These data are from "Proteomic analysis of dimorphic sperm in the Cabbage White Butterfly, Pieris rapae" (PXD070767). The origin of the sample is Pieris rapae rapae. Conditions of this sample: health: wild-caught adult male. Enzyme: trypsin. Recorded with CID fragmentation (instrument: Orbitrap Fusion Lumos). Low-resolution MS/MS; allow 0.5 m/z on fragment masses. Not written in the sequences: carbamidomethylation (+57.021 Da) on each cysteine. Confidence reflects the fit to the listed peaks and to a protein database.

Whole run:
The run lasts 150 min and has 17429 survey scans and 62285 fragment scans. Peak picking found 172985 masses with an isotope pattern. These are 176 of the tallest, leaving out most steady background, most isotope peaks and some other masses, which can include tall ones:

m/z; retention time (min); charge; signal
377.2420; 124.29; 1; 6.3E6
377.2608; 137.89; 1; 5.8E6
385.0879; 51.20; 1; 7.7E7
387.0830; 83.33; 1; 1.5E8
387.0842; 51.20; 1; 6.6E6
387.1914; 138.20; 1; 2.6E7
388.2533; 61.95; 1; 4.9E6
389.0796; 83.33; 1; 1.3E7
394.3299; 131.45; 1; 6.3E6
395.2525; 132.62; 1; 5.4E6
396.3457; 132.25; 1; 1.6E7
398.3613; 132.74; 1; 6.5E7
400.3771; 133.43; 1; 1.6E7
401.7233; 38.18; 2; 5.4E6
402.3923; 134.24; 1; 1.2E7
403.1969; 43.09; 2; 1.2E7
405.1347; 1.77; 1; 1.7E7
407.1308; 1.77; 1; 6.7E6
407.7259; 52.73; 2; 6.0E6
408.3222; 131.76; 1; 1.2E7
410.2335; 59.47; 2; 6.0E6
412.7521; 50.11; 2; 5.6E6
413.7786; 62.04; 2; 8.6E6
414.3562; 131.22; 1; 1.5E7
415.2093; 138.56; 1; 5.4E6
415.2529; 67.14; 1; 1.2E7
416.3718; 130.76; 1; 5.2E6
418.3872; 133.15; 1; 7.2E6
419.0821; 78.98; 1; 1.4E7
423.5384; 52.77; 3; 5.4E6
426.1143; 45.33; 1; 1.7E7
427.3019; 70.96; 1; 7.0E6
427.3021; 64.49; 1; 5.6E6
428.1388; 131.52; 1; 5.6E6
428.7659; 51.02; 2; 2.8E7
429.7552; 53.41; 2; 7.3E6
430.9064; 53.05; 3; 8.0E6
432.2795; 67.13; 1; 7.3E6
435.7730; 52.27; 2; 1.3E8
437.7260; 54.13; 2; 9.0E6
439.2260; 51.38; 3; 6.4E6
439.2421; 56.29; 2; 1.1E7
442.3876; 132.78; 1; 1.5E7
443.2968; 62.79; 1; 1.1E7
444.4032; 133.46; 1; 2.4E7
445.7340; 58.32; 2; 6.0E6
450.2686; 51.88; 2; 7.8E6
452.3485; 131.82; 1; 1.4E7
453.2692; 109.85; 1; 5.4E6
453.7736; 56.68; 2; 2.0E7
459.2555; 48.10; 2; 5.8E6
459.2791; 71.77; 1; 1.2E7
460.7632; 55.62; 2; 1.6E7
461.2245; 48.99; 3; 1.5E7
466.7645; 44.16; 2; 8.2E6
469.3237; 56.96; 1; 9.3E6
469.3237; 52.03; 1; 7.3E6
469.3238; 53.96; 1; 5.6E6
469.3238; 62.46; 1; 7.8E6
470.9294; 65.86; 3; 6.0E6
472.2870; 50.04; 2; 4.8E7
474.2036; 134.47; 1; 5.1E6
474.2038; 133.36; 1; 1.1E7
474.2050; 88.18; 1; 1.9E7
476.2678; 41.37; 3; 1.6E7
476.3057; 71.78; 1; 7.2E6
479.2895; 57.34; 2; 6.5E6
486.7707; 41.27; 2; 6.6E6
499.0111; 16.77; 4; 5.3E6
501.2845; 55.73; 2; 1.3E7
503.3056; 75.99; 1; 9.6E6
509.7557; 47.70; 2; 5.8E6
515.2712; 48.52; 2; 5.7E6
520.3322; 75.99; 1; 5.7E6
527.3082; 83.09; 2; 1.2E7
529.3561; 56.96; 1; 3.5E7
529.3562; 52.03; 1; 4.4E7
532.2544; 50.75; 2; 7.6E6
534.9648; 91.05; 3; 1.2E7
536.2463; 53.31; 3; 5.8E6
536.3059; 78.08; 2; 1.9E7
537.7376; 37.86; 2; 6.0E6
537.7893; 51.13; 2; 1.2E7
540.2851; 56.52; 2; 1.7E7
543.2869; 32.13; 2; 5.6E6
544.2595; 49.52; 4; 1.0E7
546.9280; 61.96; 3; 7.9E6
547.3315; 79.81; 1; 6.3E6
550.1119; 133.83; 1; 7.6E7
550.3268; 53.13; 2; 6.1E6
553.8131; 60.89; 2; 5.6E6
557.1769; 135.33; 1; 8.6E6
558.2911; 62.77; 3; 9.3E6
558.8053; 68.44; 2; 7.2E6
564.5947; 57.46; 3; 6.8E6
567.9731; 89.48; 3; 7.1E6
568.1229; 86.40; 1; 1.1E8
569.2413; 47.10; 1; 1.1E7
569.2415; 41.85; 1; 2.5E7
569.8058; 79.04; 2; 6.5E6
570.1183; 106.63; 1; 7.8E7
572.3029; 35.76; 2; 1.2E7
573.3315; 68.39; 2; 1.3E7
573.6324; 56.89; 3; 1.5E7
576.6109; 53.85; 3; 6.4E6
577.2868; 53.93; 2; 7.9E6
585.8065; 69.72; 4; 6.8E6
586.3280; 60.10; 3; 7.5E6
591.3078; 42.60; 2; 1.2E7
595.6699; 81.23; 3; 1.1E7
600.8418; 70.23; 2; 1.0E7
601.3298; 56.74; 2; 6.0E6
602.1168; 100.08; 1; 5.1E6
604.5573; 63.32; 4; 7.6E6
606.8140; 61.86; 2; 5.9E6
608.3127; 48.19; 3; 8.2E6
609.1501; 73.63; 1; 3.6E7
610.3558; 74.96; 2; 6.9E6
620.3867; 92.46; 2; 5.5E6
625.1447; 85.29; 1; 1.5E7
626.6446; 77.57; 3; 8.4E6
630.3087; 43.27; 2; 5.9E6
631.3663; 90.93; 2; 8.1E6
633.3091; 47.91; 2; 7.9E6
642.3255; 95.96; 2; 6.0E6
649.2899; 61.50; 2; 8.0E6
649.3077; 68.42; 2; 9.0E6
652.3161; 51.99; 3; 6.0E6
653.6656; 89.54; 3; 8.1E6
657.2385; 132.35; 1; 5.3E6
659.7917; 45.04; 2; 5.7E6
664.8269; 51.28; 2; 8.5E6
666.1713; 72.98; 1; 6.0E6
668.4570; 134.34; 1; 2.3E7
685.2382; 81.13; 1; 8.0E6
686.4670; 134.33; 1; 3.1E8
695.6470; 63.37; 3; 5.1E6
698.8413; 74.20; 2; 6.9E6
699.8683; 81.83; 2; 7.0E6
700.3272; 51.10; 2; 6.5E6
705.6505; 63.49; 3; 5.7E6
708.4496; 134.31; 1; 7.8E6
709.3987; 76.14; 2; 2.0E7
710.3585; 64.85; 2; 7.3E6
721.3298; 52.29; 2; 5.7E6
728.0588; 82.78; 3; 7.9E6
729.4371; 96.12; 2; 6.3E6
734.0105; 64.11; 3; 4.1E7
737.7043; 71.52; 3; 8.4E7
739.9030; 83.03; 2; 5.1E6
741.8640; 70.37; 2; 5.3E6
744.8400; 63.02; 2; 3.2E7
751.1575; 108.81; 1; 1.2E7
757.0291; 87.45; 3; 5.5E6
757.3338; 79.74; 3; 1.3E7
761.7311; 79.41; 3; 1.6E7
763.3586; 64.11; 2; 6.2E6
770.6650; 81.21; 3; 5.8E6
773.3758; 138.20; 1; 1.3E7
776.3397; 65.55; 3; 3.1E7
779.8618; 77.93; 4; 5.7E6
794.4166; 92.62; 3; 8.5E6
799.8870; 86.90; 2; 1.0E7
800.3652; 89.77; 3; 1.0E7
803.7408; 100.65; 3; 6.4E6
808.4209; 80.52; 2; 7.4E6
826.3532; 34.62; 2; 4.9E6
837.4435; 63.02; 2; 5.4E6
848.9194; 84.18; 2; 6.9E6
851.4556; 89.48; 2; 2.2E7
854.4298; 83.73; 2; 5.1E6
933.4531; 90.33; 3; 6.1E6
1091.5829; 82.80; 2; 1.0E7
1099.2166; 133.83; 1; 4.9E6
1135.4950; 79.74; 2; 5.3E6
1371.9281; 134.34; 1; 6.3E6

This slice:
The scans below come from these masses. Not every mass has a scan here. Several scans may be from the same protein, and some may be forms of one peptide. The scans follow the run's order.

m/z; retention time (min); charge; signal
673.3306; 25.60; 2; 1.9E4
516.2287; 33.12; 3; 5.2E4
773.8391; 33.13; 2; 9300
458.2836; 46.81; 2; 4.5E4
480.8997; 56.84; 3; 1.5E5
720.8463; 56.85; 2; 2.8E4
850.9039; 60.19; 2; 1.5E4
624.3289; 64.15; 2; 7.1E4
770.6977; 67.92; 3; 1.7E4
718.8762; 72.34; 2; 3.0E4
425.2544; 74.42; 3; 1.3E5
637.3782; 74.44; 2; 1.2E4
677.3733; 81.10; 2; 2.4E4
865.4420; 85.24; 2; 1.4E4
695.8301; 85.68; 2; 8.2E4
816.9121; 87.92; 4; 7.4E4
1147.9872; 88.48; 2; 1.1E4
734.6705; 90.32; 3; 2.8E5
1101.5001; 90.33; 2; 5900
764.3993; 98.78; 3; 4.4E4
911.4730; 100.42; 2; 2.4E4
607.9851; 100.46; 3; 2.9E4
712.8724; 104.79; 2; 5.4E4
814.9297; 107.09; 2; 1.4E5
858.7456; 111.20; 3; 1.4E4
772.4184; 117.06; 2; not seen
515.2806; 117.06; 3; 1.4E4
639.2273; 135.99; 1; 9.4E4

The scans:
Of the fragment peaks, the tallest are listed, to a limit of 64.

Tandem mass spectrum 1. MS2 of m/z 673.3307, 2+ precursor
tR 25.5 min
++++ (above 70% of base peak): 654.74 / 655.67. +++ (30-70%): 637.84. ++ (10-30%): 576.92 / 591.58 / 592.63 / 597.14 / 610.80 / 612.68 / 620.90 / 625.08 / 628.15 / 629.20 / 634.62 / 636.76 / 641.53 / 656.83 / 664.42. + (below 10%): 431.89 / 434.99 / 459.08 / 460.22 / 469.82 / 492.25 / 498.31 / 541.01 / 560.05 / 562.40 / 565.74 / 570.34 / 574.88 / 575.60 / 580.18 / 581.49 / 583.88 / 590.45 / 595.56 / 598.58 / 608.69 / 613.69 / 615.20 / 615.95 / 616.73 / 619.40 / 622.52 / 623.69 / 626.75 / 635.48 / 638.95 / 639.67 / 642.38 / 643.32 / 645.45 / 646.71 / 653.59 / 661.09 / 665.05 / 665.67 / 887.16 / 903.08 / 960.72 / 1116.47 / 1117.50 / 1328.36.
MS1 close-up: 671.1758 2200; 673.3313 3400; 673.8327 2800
Assigned peaks: 664.42 (p-H2O 2+), 459.08 (y4), 615.95 (y11 2+)
Peptide candidates: {"DQSPKTDDSKPK": "45%"}
Protein: Protein deacetylase HDAC6 (PIBRA_LOCUS1474, A0A9P0SV80, Pieris brassicae), if the peptide is right

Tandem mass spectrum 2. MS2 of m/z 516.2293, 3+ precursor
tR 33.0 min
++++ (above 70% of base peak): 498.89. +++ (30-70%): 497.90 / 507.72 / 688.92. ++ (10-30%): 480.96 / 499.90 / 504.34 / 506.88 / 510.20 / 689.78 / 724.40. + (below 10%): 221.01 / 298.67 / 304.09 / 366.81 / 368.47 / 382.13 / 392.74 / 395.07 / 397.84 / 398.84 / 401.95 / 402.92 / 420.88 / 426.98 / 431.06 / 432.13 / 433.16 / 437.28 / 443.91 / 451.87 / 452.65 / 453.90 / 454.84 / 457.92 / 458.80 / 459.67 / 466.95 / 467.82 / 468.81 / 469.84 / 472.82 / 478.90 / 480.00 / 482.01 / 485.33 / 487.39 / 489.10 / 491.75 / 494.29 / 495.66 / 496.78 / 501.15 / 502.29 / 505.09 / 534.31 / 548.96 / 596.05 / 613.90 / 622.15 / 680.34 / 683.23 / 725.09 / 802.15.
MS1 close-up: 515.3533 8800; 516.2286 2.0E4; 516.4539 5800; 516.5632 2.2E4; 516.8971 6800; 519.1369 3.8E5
Assigned peaks: 688.92 (y12 2+), 724.40 (y13 2+), 510.20 (p-H2O 3+), 433.16 (y3), 496.78 (y8-H2O 2+), 683.23 (y5), 304.09 (y2)
Peptide candidates: {"VAGDHGPETSYEER": "99%"}
Protein: a variant or close relative of DUF4771 domain-containing protein (PIBRA_LOCUS3441, A0A9P0X607, Pieris brassicae)

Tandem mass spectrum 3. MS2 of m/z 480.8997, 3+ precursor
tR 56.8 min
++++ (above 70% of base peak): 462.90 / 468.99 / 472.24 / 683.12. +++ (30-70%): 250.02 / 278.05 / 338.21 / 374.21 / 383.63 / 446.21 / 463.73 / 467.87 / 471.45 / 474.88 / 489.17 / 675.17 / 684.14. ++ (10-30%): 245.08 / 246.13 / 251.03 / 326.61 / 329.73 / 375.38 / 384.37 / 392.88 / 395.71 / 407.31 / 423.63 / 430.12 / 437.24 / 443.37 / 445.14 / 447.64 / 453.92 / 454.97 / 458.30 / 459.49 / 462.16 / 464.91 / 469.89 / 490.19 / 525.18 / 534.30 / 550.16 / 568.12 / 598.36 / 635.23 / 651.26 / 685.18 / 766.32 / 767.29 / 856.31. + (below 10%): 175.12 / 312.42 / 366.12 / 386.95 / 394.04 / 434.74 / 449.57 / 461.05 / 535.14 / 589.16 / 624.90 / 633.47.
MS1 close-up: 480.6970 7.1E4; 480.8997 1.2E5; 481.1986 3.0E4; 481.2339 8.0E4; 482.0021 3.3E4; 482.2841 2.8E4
Assigned peaks: 489.17 (y4), 467.87 (b8-H2O 2+), 338.21 (a3 or y5 2+), 474.88 (p-H2O 3+), 383.63 (b7 2+), 675.17 (y5), 446.21 (y7 2+), 374.21 (y3), 550.16 (b5), 766.32 (b7), 534.30 (b9 2+), 490.19 (y4 isotope), 246.13 (y2), 395.71 (y6 2+), 651.26 (b6), 767.29 (b7 isotope), 598.36 (b10 2+), 366.12 (b3), 175.12 (y1)
Peptide candidates: {"LHDLATDWDQAR": "99%"}
Protein: C-type lectin domain-containing protein (PIBRA_LOCUS7626, A0A9P0TF36, Pieris brassicae)

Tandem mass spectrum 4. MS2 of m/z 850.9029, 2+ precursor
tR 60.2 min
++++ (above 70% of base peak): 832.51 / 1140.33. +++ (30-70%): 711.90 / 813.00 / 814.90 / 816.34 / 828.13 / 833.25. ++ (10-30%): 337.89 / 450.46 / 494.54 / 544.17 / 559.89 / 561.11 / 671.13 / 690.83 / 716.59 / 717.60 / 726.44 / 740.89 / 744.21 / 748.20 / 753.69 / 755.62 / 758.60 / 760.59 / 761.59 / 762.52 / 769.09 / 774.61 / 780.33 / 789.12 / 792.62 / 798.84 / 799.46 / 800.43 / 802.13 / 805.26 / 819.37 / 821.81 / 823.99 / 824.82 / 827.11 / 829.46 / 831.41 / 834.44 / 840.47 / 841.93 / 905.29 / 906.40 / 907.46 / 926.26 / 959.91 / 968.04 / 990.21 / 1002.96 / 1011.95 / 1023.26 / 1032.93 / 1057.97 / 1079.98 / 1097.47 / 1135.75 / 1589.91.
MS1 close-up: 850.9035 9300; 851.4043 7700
Assigned peaks: none made
Peptide candidates: not identified

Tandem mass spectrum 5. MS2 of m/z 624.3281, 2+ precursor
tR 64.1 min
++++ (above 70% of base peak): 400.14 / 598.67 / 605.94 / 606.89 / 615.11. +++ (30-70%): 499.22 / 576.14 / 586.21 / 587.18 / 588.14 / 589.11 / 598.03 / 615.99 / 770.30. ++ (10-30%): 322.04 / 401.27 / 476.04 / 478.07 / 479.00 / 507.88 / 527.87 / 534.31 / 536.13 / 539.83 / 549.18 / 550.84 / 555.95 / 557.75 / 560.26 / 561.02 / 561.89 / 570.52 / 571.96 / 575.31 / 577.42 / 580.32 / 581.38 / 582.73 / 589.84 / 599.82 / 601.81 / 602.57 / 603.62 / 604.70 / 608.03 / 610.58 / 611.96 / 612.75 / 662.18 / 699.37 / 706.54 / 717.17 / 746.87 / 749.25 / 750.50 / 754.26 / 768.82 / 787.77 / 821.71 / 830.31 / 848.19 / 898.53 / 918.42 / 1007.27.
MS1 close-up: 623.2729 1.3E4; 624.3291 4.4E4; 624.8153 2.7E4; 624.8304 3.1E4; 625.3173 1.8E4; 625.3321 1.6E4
Assigned peaks: 400.14 (y3), 615.11 (p-H2O 2+), 586.21 (y5), 499.22 (y4), 770.30 (y7), 662.18 (b5), 830.31 (b7-H2O), 898.53 (y8), 549.18 (b4), 699.37 (y6), 401.27 (y3 isotope), 322.04 (a2), 749.25 (b6), 478.07 (b3)
Peptide candidates: {"WYQALSVPQR": "98%"}
Protein: DUF4771 domain-containing protein (PIBRA_LOCUS3441, A0A9P0X607, Pieris brassicae)

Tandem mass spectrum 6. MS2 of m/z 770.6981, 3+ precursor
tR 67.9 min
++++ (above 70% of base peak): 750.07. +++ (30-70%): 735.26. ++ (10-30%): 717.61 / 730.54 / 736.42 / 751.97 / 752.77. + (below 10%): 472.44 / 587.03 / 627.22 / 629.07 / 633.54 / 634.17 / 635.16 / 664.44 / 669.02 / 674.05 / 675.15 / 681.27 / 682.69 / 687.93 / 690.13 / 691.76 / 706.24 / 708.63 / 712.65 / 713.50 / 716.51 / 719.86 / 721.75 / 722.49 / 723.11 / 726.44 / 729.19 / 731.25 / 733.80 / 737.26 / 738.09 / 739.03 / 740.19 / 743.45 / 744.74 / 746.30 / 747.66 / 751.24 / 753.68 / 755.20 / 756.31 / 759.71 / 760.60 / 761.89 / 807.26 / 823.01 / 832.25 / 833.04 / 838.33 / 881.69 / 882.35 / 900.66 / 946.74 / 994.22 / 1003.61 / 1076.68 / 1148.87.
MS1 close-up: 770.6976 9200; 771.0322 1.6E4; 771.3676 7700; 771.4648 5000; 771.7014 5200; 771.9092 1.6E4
Assigned peaks: 730.54 (b7-H2O), 633.54 (y10 2+)
Peptide candidates: {"TGFLEVTHCNRPAMFLCEK": "45%"}
Protein: C-type lectin domain-containing protein (PIBRA_LOCUS7626, A0A9P0TF36, Pieris brassicae), if the peptide is right

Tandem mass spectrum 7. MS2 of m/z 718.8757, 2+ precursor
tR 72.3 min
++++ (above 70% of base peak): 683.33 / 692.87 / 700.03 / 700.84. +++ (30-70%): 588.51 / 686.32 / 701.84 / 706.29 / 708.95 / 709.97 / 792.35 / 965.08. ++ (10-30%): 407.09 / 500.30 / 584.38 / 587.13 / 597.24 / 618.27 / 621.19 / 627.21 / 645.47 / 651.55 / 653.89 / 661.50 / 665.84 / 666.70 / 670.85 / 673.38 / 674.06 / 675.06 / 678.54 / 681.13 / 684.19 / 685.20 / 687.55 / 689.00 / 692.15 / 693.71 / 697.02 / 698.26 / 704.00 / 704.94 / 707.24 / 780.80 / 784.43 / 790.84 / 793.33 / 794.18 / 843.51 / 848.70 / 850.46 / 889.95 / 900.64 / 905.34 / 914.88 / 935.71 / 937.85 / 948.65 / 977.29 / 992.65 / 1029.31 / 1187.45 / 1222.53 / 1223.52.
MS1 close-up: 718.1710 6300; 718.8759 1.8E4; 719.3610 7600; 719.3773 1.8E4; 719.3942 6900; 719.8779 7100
Assigned peaks: 709.97 (p-H2O 2+), 792.35 (y8), 977.29 (b10), 1222.53 (y12), 793.33 (y8 isotope), 1223.52 (y12 isotope), 905.34 (y9), 627.21 (b6-H2O), 618.27 (y6)
Peptide candidates: {"TIDDSISSASSILK": "90%"}
Protein: Eukaryotic translation initiation factor 3 subunit I (PIBRA_LOCUS3446, A0A9P0TA82, Pieris brassicae)

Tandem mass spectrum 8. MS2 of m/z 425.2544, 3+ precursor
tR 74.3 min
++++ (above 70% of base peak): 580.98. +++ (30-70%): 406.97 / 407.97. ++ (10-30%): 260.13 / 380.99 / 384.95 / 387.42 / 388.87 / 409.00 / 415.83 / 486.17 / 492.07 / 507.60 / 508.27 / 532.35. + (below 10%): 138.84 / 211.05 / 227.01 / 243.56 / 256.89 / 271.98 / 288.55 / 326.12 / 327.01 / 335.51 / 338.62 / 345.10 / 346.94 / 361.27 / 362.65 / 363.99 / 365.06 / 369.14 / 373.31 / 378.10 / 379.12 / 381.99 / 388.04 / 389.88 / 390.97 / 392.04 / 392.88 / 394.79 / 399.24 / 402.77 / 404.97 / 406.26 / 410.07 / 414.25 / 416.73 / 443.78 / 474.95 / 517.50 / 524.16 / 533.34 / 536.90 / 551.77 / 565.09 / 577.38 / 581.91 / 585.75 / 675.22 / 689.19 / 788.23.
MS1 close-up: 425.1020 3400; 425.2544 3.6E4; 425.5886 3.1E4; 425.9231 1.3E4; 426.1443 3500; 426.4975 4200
Assigned peaks: 580.98 (y10 2+), 260.13 (y2), 486.17 (y4), 387.42 (y10 3+), 508.27 (b9 2+), 532.35 (y9 2+), 388.87 (y3), 474.95 (y8 2+), 788.23 (b7), 326.12 (b3), 211.05 (b2), 689.19 (b6)
Peptide candidates: {"LPDIHLVPELK": "99%"}
Protein: DUF4771 domain-containing protein (PIBRA_LOCUS3441, A0A9P0X607, Pieris brassicae)

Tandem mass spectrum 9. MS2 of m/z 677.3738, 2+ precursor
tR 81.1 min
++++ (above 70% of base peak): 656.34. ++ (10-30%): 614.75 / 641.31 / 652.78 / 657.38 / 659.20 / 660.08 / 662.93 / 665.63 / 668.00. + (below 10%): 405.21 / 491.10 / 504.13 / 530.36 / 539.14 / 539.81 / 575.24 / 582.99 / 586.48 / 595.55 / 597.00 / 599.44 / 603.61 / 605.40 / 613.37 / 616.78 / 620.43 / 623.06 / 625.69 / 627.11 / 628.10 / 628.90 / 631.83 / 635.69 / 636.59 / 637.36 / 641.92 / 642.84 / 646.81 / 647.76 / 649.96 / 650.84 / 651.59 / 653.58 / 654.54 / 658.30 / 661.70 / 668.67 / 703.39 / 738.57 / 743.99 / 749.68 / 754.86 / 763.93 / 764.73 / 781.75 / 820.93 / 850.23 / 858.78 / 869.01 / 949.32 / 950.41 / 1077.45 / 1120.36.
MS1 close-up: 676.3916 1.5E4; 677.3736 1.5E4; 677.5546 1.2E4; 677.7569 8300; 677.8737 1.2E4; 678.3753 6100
Assigned peaks: 850.23 (y7), 575.24 (y5), 405.21 (b3), 1077.45 (y9), 504.13 (b4), 703.39 (y6)
Peptide candidates: {"YIQVFQEVLSK": "90%"}
Protein: a variant or close relative of Adenylate kinase 9 (PMACD_LOCUS2010, A0A821MUU8, Pieris macdunnoughi)

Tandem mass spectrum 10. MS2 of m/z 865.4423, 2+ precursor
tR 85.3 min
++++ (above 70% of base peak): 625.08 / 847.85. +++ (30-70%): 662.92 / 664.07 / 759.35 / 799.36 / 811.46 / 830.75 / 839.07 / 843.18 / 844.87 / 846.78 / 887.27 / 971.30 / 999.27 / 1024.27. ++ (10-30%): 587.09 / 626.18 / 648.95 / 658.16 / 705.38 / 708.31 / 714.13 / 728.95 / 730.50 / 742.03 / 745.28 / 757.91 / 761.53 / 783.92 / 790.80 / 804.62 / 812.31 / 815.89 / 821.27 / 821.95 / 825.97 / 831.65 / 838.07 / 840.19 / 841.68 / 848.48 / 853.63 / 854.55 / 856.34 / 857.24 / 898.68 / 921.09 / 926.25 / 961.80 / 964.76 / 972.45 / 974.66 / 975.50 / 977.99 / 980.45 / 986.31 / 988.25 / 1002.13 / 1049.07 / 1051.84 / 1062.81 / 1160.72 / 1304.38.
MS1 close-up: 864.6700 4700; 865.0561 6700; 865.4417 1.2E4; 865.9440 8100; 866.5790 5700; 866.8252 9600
Assigned peaks: 971.30 (b10), 759.35 (y7 or y15 2+), 843.18 (b8), 887.27 (y9), 988.25 (y10), 815.89 (y16 2+), 856.34 (p-H2O 2+), 972.45 (b10 isotope)
Peptide candidates: {"VLDVSDITGAPEMLGGR": "90%"}
Protein: Bifunctional purine biosynthesis protein ATIC (PIBRA_LOCUS11757, A0A9P0TTF7, Pieris brassicae)

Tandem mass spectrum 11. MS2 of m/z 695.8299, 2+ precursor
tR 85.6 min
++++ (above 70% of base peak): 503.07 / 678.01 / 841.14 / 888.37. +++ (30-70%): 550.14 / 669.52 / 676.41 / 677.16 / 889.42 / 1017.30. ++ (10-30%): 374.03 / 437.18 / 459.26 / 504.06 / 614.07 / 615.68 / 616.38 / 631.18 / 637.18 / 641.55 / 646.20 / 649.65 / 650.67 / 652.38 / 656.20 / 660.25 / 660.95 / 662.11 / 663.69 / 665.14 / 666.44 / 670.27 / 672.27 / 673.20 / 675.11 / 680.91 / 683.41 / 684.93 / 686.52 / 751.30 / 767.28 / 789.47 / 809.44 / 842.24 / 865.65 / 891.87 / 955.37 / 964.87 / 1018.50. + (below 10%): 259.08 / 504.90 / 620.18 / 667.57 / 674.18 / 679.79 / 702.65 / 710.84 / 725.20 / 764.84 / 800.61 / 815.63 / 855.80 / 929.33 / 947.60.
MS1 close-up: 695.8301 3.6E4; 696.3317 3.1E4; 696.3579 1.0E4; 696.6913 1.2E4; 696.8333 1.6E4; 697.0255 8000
Assigned peaks: 888.37 (b8), 503.07 (y4), 841.14 (y8), 550.14 (b4), 1017.30 (b9), 889.42 (b8 isotope), 504.06 (y4 isotope), 374.03 (y3), 842.24 (y8 isotope), 437.18 (b3), 673.20 (y6), 1018.50 (b9 isotope), 674.18 (y6 isotope), 259.08 (b2-H2O)
Peptide candidates: {"YICLPAGIEPEE": "99%"}
Protein: DUF4771 domain-containing protein (PIBRA_LOCUS3441, A0A9P0X607, Pieris brassicae)

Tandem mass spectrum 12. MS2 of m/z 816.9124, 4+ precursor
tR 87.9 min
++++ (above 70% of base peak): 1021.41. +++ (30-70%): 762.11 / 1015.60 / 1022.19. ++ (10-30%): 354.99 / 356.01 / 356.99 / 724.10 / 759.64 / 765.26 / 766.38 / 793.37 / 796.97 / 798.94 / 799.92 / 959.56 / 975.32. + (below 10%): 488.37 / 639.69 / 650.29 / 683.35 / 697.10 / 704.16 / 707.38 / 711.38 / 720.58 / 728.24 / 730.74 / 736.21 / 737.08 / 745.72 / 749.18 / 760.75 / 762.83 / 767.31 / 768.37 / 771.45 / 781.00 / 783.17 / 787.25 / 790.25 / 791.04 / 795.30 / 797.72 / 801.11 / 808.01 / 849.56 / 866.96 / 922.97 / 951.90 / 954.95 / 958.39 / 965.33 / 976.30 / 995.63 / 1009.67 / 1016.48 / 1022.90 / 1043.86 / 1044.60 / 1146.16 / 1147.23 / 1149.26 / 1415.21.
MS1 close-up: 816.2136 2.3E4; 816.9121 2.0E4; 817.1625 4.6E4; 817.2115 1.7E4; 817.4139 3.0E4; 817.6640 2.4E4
Assigned peaks: none made
Peptide candidates: unknown

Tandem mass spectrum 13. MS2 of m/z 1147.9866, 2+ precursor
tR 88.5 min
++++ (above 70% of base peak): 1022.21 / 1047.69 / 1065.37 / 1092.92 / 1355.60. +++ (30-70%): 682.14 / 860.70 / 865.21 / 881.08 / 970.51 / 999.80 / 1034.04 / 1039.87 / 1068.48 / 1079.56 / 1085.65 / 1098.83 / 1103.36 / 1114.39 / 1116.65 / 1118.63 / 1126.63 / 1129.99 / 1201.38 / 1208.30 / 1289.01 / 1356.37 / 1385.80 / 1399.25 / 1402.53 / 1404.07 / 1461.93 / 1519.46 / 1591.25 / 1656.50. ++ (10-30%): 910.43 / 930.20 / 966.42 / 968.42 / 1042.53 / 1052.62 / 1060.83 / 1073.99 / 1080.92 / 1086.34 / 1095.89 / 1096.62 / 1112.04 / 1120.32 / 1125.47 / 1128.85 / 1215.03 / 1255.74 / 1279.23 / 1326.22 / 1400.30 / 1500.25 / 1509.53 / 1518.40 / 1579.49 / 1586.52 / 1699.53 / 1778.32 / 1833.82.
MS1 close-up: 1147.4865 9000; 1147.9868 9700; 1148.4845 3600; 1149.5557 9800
Assigned peaks: 1355.60 (y10), 682.14 (y5), 1208.30 (y9), 1034.04 (y16 2+), 1201.38 (b10), 1080.92 (b17 2+), 930.20 (y7), 1518.40 (y11), 1699.53 (y13-H2O or a14), 1086.34 (b9)
Peptide candidates: {"VQSFDQAYFDYTFDYNRD selected as M+1": "85%"}
Protein: Eukaryotic translation initiation factor 3 subunit I (PIBRA_LOCUS3446, A0A9P0TA82, Pieris brassicae)

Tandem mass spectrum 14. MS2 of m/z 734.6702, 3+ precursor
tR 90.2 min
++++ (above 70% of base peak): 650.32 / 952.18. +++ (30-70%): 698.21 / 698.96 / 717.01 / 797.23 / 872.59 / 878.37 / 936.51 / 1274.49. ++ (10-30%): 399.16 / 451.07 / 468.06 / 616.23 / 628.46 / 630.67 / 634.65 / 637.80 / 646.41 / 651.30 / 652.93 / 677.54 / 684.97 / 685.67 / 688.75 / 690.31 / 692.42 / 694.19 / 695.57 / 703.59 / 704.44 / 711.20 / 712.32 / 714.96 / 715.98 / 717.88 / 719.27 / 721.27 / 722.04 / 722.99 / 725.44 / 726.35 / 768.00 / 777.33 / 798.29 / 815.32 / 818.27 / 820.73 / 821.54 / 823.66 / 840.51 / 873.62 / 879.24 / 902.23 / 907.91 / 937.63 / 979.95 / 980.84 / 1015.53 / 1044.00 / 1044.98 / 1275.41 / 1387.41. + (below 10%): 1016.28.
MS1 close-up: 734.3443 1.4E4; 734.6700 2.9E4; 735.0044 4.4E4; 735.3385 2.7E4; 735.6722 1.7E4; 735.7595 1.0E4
Assigned peaks: 650.32 (y5), 952.18 (y15 2+), 878.37 (y14 2+), 797.23 (y6), 1274.49 (b11-H2O), 651.30 (y5 isotope), 798.29 (y6 isotope), 768.00 (b13-H2O 2+), 399.16 (y6 2+), 637.80 (b11-H2O 2+), 1275.41 (b11-H2O isotope), 703.59 (b12 2+), 820.73 (y13 2+), 777.33 (b13 2+), 815.32 (b7-H2O)
Peptide candidates: {"EGLFDDRPCSDIFPFVCK": "90%"}
Protein: C-type lectin domain-containing protein (PIBRA_LOCUS7626, A0A9P0TF36, Pieris brassicae)

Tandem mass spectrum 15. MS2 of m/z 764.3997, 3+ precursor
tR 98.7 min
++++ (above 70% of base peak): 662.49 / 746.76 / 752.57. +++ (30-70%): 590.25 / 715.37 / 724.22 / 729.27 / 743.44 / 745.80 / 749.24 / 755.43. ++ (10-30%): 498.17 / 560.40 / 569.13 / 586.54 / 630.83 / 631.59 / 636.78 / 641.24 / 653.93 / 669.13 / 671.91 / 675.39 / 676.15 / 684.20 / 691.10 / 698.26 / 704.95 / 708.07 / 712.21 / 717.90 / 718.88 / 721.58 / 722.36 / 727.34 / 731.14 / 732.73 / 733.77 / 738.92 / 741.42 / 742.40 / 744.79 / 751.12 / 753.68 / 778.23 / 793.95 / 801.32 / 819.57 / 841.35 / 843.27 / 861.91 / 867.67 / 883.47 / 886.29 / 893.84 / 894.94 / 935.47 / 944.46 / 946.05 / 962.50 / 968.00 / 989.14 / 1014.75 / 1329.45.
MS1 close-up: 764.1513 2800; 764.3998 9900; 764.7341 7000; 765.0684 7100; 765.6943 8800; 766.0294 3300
Assigned peaks: 590.25 (y5), 778.23 (y7), 944.46 (b19 2+ or y9-H2O), 894.94 (b18 2+), 861.91 (y16 2+), 962.50 (y9), 883.47 (b9), 636.78 (b12 2+), 968.00 (y18 2+), 704.95 (y13 2+)
Peptide candidates: {"AGDLLVQEGLLYGLASTSVNDR": "90%"}
Protein: Peptidase S1 domain-containing protein (PIBRA_LOCUS7375, A0A9P0XC71, Pieris brassicae)

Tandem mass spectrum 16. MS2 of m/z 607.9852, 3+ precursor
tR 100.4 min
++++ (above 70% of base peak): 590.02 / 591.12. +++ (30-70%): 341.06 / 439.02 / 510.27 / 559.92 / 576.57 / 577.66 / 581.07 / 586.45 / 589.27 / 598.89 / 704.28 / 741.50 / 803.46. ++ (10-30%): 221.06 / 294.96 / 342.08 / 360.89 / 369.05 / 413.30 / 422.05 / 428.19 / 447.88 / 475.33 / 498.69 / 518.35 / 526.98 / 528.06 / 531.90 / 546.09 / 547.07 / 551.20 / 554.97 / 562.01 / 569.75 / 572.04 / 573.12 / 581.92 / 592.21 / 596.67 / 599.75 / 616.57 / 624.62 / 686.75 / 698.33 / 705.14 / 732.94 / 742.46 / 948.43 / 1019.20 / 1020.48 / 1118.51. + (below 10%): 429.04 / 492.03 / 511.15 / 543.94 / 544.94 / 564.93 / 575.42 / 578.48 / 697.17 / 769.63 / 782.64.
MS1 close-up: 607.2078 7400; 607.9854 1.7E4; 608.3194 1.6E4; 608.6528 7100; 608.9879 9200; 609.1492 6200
Assigned peaks: 591.12 (y5), 559.92 (y10 2+ or b10 2+), 589.27 (b5), 510.27 (b9 2+), 741.50 (b13 2+), 341.06 (y3), 803.46 (y7), 704.28 (b6 or y6), 698.33 (b12 2+), 428.19 (y4), 592.21 (y5 isotope), 1118.51 (b10 or y10), 948.43 (b8), 429.04 (y4 isotope)
Peptide candidates: {"SPYLQDMIAVLYSPPK": "99%"}
Protein: DUF4771 domain-containing protein (PIBRA_LOCUS3441, A0A9P0X607, Pieris brassicae)

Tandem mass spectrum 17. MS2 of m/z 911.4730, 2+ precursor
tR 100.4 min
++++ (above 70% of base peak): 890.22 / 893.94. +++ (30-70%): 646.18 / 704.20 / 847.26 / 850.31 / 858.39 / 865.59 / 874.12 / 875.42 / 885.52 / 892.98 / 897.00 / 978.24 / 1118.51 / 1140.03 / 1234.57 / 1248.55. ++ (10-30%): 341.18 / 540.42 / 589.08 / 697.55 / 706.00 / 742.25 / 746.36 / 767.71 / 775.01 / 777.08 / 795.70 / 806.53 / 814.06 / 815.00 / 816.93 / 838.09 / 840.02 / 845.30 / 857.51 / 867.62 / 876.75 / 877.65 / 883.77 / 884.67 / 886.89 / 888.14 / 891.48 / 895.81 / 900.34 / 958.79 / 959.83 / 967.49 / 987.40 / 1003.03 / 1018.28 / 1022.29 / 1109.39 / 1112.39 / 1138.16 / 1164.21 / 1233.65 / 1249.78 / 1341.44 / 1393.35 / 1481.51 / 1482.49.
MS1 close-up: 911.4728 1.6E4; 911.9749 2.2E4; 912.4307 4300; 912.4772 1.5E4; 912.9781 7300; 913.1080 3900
Assigned peaks: 874.12 (y8), 1118.51 (y10), 704.20 (y6 or b6), 1233.65 (y11), 1481.51 (b13), 987.40 (y9), 341.18 (y3), 1482.49 (b13 isotope), 589.08 (b5)
Peptide candidates: {"SPYLQDMIAVLYSPPK": "90%"}
Protein: DUF4771 domain-containing protein (PIBRA_LOCUS3441, A0A9P0X607, Pieris brassicae)

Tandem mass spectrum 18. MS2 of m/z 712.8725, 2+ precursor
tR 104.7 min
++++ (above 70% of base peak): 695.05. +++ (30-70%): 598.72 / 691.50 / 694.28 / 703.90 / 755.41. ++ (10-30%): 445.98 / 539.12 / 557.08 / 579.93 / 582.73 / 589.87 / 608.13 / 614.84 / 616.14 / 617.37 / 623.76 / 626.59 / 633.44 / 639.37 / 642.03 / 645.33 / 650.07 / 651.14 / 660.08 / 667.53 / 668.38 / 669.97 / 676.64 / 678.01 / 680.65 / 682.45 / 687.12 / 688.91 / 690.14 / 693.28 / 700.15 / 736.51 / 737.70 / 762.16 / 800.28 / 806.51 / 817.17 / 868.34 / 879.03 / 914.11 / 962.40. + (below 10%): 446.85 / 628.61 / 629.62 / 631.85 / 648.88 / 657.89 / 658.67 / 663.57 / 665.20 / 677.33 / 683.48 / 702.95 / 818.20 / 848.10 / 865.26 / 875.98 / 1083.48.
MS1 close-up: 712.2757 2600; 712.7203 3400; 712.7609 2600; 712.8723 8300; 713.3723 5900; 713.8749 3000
Assigned peaks: 703.90 (p-H2O 2+), 755.41 (y6), 598.72 (y10 2+), 608.13 (y5), 557.08 (b5), 817.17 (b7), 539.12 (b5-H2O), 868.34 (y7), 800.28 (b7-NH3), 1083.48 (y9), 818.20 (b7 isotope)
Peptide candidates: {"DIINTIFGEFQK": "45%"}
Protein: Translin (PIBRA_LOCUS6285, A0A9P0THV4, Pieris brassicae), if the peptide is right

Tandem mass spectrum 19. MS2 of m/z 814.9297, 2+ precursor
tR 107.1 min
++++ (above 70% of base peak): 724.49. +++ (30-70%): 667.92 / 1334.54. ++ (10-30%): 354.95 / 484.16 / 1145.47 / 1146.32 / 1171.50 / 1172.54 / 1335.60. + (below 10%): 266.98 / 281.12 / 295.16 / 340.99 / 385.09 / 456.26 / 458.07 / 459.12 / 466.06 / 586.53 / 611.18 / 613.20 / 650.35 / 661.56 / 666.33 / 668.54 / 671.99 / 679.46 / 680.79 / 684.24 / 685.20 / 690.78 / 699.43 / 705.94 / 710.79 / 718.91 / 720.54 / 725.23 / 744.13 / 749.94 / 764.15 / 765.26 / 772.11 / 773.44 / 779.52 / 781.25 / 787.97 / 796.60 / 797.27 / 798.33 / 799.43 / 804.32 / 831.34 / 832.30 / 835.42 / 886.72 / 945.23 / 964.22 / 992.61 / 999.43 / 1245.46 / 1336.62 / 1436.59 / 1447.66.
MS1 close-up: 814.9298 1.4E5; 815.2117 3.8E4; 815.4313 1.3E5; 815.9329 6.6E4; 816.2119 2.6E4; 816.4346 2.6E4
Assigned peaks: 1334.54 (b12), 1171.50 (b11), 1335.60 (b12 isotope), 1145.47 (y9), 1172.54 (b11 isotope), 484.16 (b5), 1146.32 (y9 isotope), 831.34 (y6), 798.33 (b8), 684.24 (b7), 832.30 (y6 isotope), 295.16 (y2), 458.07 (y3), 385.09 (b4), 1447.66 (b13), 999.43 (y8-NH3), 613.20 (b6), 456.26 (a5), 781.25 (b8-NH3), 666.33 (b7-H2O)
Peptide candidates: {"SIALVEANPYIYIY": "99%"}
Protein: Enkurin domain-containing protein (PIBRA_LOCUS14148, A0A9P0U111, Pieris brassicae)

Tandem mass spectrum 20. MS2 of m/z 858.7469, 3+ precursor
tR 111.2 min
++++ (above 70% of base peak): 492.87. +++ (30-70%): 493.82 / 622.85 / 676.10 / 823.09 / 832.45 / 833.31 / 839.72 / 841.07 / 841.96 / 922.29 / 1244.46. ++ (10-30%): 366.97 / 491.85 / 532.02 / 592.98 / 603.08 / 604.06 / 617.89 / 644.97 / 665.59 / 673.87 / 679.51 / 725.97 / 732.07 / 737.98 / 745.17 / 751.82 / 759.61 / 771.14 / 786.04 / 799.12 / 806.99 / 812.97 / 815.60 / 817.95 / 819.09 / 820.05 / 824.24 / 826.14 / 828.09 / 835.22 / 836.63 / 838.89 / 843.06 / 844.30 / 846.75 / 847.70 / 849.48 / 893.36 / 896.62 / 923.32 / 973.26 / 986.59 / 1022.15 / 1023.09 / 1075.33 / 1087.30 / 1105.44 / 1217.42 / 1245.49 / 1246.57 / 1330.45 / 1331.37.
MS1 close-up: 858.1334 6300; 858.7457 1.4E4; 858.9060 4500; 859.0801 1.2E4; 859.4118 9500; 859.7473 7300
Assigned peaks: 622.85 (y11 2+), 1244.46 (y11), 922.29 (y17 2+), 986.59 (y18 2+), 1245.49 (y11 isotope), 603.08 (b5), 679.51 (y12 2+), 1022.15 (y19 2+), 732.07 (b6), 1330.45 (b12), 1331.37 (b12 isotope), 532.02 (b4), 893.36 (y16 2+), 1217.42 (b11), 604.06 (b5 isotope), 973.26 (b9-H2O or y8)
Peptide candidates: {"[-17.0265]-QMCEAEGTTLLIPSSLDEIENLK": "90%"}
Protein: C-type lectin domain-containing protein (PIBRA_LOCUS7626, A0A9P0TF36, Pieris brassicae)

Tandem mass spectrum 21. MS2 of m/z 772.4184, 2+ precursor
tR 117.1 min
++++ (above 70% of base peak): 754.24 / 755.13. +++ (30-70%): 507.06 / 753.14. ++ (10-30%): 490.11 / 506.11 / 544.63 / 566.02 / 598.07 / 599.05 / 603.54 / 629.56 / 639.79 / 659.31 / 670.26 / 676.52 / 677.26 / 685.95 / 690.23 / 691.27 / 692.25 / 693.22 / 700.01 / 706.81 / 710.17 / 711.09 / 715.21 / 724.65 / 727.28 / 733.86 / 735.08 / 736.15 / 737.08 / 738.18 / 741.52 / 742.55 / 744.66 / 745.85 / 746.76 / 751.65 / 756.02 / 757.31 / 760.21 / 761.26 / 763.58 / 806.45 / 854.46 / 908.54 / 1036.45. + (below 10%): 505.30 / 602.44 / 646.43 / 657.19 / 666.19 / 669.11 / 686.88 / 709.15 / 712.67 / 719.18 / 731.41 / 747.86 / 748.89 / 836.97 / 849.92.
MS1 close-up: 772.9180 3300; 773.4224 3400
Assigned peaks: 690.23 (y6), 763.58 (p-H2O 2+), 761.26 (y7), 854.46 (b8), 691.27 (y6 isotope), 490.11 (y4), 670.26 (b6)
Peptide candidates: {"NILSEIIASIEDAR": "90%"}
Protein: Adenylate kinase 9 (PMACD_LOCUS2010, A0A821MUU8, Pieris macdunnoughi)

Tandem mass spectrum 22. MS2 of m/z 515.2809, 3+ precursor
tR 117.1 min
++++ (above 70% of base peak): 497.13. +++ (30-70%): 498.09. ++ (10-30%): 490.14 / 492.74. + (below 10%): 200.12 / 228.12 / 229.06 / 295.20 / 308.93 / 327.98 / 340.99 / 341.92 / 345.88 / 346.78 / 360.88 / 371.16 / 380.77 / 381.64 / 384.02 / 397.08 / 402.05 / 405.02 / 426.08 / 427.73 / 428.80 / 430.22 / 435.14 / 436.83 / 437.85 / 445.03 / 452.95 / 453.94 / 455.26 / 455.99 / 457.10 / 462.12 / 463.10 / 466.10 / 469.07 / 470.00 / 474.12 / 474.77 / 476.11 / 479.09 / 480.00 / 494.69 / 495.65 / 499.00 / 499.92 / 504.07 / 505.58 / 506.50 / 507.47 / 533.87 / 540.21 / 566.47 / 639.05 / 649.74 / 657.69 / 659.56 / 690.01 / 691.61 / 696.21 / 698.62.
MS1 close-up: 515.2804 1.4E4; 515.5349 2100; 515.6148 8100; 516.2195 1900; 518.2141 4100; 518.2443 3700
Assigned peaks: 490.14 (y4)
Peptide candidates: {"NILSEIIASIEDAR": "90%"}
Protein: Adenylate kinase 9 (PMACD_LOCUS2010, A0A821MUU8, Pieris macdunnoughi)

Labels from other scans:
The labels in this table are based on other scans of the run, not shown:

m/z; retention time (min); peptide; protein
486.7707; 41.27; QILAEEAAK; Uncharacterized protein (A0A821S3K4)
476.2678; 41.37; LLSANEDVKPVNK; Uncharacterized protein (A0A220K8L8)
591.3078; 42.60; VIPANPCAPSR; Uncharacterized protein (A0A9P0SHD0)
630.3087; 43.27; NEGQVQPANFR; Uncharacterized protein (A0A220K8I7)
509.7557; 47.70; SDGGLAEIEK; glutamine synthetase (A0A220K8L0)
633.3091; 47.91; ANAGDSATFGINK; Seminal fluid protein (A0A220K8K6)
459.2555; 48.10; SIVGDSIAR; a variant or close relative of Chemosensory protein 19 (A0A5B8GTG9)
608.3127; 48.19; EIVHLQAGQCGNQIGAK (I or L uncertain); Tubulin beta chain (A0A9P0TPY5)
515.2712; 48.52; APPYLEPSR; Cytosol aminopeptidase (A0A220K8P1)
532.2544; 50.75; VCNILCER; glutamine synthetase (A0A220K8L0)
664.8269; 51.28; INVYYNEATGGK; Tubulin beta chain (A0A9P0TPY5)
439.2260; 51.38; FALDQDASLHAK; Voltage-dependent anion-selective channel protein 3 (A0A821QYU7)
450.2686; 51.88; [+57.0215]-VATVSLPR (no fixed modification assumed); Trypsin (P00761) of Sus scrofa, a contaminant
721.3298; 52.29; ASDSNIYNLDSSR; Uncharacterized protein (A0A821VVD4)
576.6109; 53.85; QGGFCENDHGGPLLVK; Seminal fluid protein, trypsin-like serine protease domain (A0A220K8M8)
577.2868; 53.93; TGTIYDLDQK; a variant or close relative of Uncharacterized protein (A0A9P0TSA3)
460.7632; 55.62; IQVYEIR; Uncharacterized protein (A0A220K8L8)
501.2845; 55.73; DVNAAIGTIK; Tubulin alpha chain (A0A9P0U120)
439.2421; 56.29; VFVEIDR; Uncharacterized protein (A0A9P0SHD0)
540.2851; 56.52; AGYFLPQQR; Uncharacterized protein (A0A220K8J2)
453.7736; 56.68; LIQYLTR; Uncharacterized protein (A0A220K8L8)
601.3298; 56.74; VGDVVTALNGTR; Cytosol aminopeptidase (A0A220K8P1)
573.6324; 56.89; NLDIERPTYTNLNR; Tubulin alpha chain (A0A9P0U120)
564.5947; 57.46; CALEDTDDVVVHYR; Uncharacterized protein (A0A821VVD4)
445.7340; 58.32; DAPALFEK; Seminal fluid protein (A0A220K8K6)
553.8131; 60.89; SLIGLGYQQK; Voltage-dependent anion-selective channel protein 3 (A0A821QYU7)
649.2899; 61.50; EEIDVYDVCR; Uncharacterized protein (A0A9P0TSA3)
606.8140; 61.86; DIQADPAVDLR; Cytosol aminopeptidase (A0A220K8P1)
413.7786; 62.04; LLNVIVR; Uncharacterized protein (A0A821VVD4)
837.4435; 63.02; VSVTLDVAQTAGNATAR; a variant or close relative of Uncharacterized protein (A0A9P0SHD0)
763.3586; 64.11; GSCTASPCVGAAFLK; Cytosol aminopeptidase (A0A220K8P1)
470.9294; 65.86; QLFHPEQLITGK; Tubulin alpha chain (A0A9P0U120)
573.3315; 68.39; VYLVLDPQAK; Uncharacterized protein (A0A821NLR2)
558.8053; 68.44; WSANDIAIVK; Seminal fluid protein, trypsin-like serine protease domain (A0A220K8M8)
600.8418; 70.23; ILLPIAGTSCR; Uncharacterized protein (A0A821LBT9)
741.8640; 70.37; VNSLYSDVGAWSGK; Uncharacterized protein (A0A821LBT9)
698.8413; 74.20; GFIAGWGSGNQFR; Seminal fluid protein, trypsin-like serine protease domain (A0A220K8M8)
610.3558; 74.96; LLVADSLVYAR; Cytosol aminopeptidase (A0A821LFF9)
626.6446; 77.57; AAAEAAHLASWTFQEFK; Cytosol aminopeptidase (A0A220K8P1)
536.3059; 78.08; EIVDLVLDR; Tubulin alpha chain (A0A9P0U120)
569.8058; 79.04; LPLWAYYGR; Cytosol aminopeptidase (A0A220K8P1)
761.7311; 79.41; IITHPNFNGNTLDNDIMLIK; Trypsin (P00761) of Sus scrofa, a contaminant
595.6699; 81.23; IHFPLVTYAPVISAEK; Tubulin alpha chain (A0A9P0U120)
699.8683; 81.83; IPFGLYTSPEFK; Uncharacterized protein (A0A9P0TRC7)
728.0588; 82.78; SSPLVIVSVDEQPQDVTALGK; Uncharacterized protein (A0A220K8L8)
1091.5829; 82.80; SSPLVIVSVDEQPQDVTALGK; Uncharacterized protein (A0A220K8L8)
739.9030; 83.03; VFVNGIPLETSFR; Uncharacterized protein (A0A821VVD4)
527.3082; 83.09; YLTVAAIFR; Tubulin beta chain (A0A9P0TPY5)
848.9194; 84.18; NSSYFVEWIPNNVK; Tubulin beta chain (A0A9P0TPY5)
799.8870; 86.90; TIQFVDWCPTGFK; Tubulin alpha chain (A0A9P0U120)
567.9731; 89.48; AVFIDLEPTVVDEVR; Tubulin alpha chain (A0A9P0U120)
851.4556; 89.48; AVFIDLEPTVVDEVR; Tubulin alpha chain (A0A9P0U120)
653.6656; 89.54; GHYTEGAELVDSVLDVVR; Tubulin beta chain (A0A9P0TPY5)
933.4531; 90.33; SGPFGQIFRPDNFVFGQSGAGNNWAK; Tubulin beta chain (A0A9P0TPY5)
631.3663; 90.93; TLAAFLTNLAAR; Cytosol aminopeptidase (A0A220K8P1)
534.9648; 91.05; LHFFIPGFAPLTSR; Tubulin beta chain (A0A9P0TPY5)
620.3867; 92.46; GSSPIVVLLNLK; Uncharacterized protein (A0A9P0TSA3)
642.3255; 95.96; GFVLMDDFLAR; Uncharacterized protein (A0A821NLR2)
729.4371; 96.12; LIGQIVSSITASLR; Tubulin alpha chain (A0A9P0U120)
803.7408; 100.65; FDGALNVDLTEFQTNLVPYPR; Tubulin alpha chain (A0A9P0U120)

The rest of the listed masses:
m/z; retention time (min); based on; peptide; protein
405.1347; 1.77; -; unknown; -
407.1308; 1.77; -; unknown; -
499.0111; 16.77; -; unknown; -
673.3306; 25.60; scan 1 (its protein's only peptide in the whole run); DQSPKTDDSKPK (only a guess); Protein deacetylase HDAC6 (A0A9P0SV80), if the peptide is right (rests on one peptide)
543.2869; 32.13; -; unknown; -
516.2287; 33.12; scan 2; VAGDHGPETSYEER; a variant or close relative of DUF4771 domain-containing protein (A0A9P0X607)
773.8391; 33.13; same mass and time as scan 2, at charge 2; VAGDHGPETSYEER; a variant or close relative of DUF4771 domain-containing protein (A0A9P0X607)
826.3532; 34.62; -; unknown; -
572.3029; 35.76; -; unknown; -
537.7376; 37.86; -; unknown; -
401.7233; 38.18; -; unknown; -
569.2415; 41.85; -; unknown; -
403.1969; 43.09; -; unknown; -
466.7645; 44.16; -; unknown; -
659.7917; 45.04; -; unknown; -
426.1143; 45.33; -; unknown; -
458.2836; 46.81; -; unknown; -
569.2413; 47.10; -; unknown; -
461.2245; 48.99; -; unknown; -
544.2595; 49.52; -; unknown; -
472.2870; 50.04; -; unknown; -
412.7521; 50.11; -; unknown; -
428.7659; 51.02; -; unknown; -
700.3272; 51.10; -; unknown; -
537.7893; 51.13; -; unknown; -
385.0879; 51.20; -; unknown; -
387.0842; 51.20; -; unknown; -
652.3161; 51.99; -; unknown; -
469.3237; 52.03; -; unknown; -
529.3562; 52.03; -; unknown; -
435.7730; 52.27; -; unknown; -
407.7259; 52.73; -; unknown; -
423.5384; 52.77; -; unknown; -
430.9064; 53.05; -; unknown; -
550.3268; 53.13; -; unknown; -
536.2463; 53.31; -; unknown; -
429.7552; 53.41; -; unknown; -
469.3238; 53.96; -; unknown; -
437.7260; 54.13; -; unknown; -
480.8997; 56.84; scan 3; LHDLATDWDQAR; C-type lectin domain-containing protein (A0A9P0TF36)
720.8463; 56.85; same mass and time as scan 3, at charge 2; LHDLATDWDQAR; C-type lectin domain-containing protein (A0A9P0TF36)
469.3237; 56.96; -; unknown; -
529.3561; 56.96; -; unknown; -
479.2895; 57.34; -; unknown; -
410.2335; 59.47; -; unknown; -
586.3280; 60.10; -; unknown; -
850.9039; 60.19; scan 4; unknown; -
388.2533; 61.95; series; likely a PEG-type polymer or detergent, in a series 44.026 Da apart in neutral mass; -
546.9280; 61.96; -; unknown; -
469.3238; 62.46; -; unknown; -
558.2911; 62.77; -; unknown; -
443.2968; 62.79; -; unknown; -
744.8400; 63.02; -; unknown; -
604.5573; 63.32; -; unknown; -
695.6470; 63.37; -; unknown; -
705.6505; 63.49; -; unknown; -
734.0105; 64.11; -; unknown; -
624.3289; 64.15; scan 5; WYQALSVPQR; DUF4771 domain-containing protein (A0A9P0X607)
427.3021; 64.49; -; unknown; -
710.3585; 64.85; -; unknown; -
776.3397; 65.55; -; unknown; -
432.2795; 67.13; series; likely a PEG-type polymer or detergent, in a series 44.026 Da apart in neutral mass; -
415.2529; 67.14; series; likely a PEG-type polymer or detergent, in a series 44.026 Da apart in neutral mass; -
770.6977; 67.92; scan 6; TGFLEVTHCNRPAMFLCEK (only a guess); C-type lectin domain-containing protein (A0A9P0TF36), if the peptide is right
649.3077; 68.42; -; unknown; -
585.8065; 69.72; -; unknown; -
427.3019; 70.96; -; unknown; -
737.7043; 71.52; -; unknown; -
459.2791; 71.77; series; likely a PEG-type polymer or detergent, in a series 44.026 Da apart in neutral mass; -
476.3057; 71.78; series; likely a PEG-type polymer or detergent, in a series 44.026 Da apart in neutral mass; -
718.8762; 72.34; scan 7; TIDDSISSASSILK; Eukaryotic translation initiation factor 3 subunit I (A0A9P0TA82)
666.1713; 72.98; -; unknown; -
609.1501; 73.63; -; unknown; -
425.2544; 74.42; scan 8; LPDIHLVPELK; DUF4771 domain-containing protein (A0A9P0X607)
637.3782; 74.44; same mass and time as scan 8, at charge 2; LPDIHLVPELK; DUF4771 domain-containing protein (A0A9P0X607)
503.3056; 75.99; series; likely a PEG-type polymer or detergent, in a series 44.026 Da apart in neutral mass; -
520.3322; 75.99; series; likely a PEG-type polymer or detergent, in a series 44.026 Da apart in neutral mass; -
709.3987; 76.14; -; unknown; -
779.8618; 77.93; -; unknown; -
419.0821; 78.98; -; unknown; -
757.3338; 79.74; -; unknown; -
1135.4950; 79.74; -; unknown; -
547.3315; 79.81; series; likely a PEG-type polymer or detergent, in a series 44.026 Da apart in neutral mass; -
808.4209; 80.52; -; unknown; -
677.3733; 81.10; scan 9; YIQVFQEVLSK; a variant or close relative of Adenylate kinase 9 (A0A821MUU8)
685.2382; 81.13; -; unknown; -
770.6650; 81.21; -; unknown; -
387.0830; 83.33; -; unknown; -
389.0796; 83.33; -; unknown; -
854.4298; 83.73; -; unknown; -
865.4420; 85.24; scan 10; VLDVSDITGAPEMLGGR; Bifunctional purine biosynthesis protein ATIC (A0A9P0TTF7)
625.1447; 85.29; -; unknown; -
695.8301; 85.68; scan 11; YICLPAGIEPEE; DUF4771 domain-containing protein (A0A9P0X607)
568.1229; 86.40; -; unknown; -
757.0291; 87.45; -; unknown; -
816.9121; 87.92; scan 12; unknown; -
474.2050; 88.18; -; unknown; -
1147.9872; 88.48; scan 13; VQSFDQAYFDYTFDYNRD selected as M+1; Eukaryotic translation initiation factor 3 subunit I (A0A9P0TA82)
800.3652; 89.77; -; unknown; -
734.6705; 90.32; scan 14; EGLFDDRPCSDIFPFVCK; C-type lectin domain-containing protein (A0A9P0TF36)
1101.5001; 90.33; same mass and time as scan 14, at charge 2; EGLFDDRPCSDIFPFVCK; C-type lectin domain-containing protein (A0A9P0TF36)
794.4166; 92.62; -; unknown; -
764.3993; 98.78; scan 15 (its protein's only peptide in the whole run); AGDLLVQEGLLYGLASTSVNDR; Peptidase S1 domain-containing protein (A0A9P0XC71) (rests on one peptide)
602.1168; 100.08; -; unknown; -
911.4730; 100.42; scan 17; SPYLQDMIAVLYSPPK; DUF4771 domain-containing protein (A0A9P0X607)
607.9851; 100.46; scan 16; SPYLQDMIAVLYSPPK; DUF4771 domain-containing protein (A0A9P0X607)
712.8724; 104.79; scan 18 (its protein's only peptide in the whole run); DIINTIFGEFQK (only a guess); Translin (A0A9P0THV4), if the peptide is right (rests on one peptide)
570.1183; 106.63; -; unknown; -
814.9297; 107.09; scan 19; SIALVEANPYIYIY; Enkurin domain-containing protein (A0A9P0U111)
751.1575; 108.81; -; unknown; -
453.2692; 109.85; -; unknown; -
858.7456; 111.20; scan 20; [-17.0265]-QMCEAEGTTLLIPSSLDEIENLK; C-type lectin domain-containing protein (A0A9P0TF36)
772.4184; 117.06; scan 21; NILSEIIASIEDAR; Adenylate kinase 9 (A0A821MUU8)
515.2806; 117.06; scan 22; NILSEIIASIEDAR; Adenylate kinase 9 (A0A821MUU8)
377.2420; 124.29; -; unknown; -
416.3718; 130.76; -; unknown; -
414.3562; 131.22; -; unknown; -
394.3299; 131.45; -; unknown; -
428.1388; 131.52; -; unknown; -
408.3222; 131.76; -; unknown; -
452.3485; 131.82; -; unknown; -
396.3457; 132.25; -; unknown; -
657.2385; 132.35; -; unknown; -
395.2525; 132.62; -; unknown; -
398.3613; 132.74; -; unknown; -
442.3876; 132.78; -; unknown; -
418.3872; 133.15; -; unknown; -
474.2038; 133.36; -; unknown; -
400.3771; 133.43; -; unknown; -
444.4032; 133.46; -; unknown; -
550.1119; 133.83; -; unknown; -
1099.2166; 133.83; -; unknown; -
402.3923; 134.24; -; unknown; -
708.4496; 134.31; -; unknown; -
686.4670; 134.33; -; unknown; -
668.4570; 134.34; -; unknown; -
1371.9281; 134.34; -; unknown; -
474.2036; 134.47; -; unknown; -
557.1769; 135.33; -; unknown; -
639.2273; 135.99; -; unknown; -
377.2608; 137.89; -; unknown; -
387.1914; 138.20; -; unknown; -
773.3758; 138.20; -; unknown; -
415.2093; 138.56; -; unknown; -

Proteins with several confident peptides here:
- Scans 2, 5, 8, 11, 16 and 17: 5 peptides of DUF4771 domain-containing protein (PIBRA_LOCUS3441, A0A9P0X607, Pieris brassicae) or of its close relatives.
- Scans 3, 14 and 20: 3 peptides of C-type lectin domain-containing protein (PIBRA_LOCUS7626, A0A9P0TF36, Pieris brassicae). These scans cover residues 15-49 and 112-129 of its 286 residues. Scan 6 may belong here too.
- Scans 7 and 13: 2 peptides of Eukaryotic translation initiation factor 3 subunit I (PIBRA_LOCUS3446, A0A9P0TA82, Pieris brassicae). These scans cover residues 129-142 and 312-329 of its 329 residues.
- Scans 9, 21 and 22: 2 peptides of Adenylate kinase 9 (PMACD_LOCUS2010, A0A821MUU8, Pieris macdunnoughi) or of its close relatives.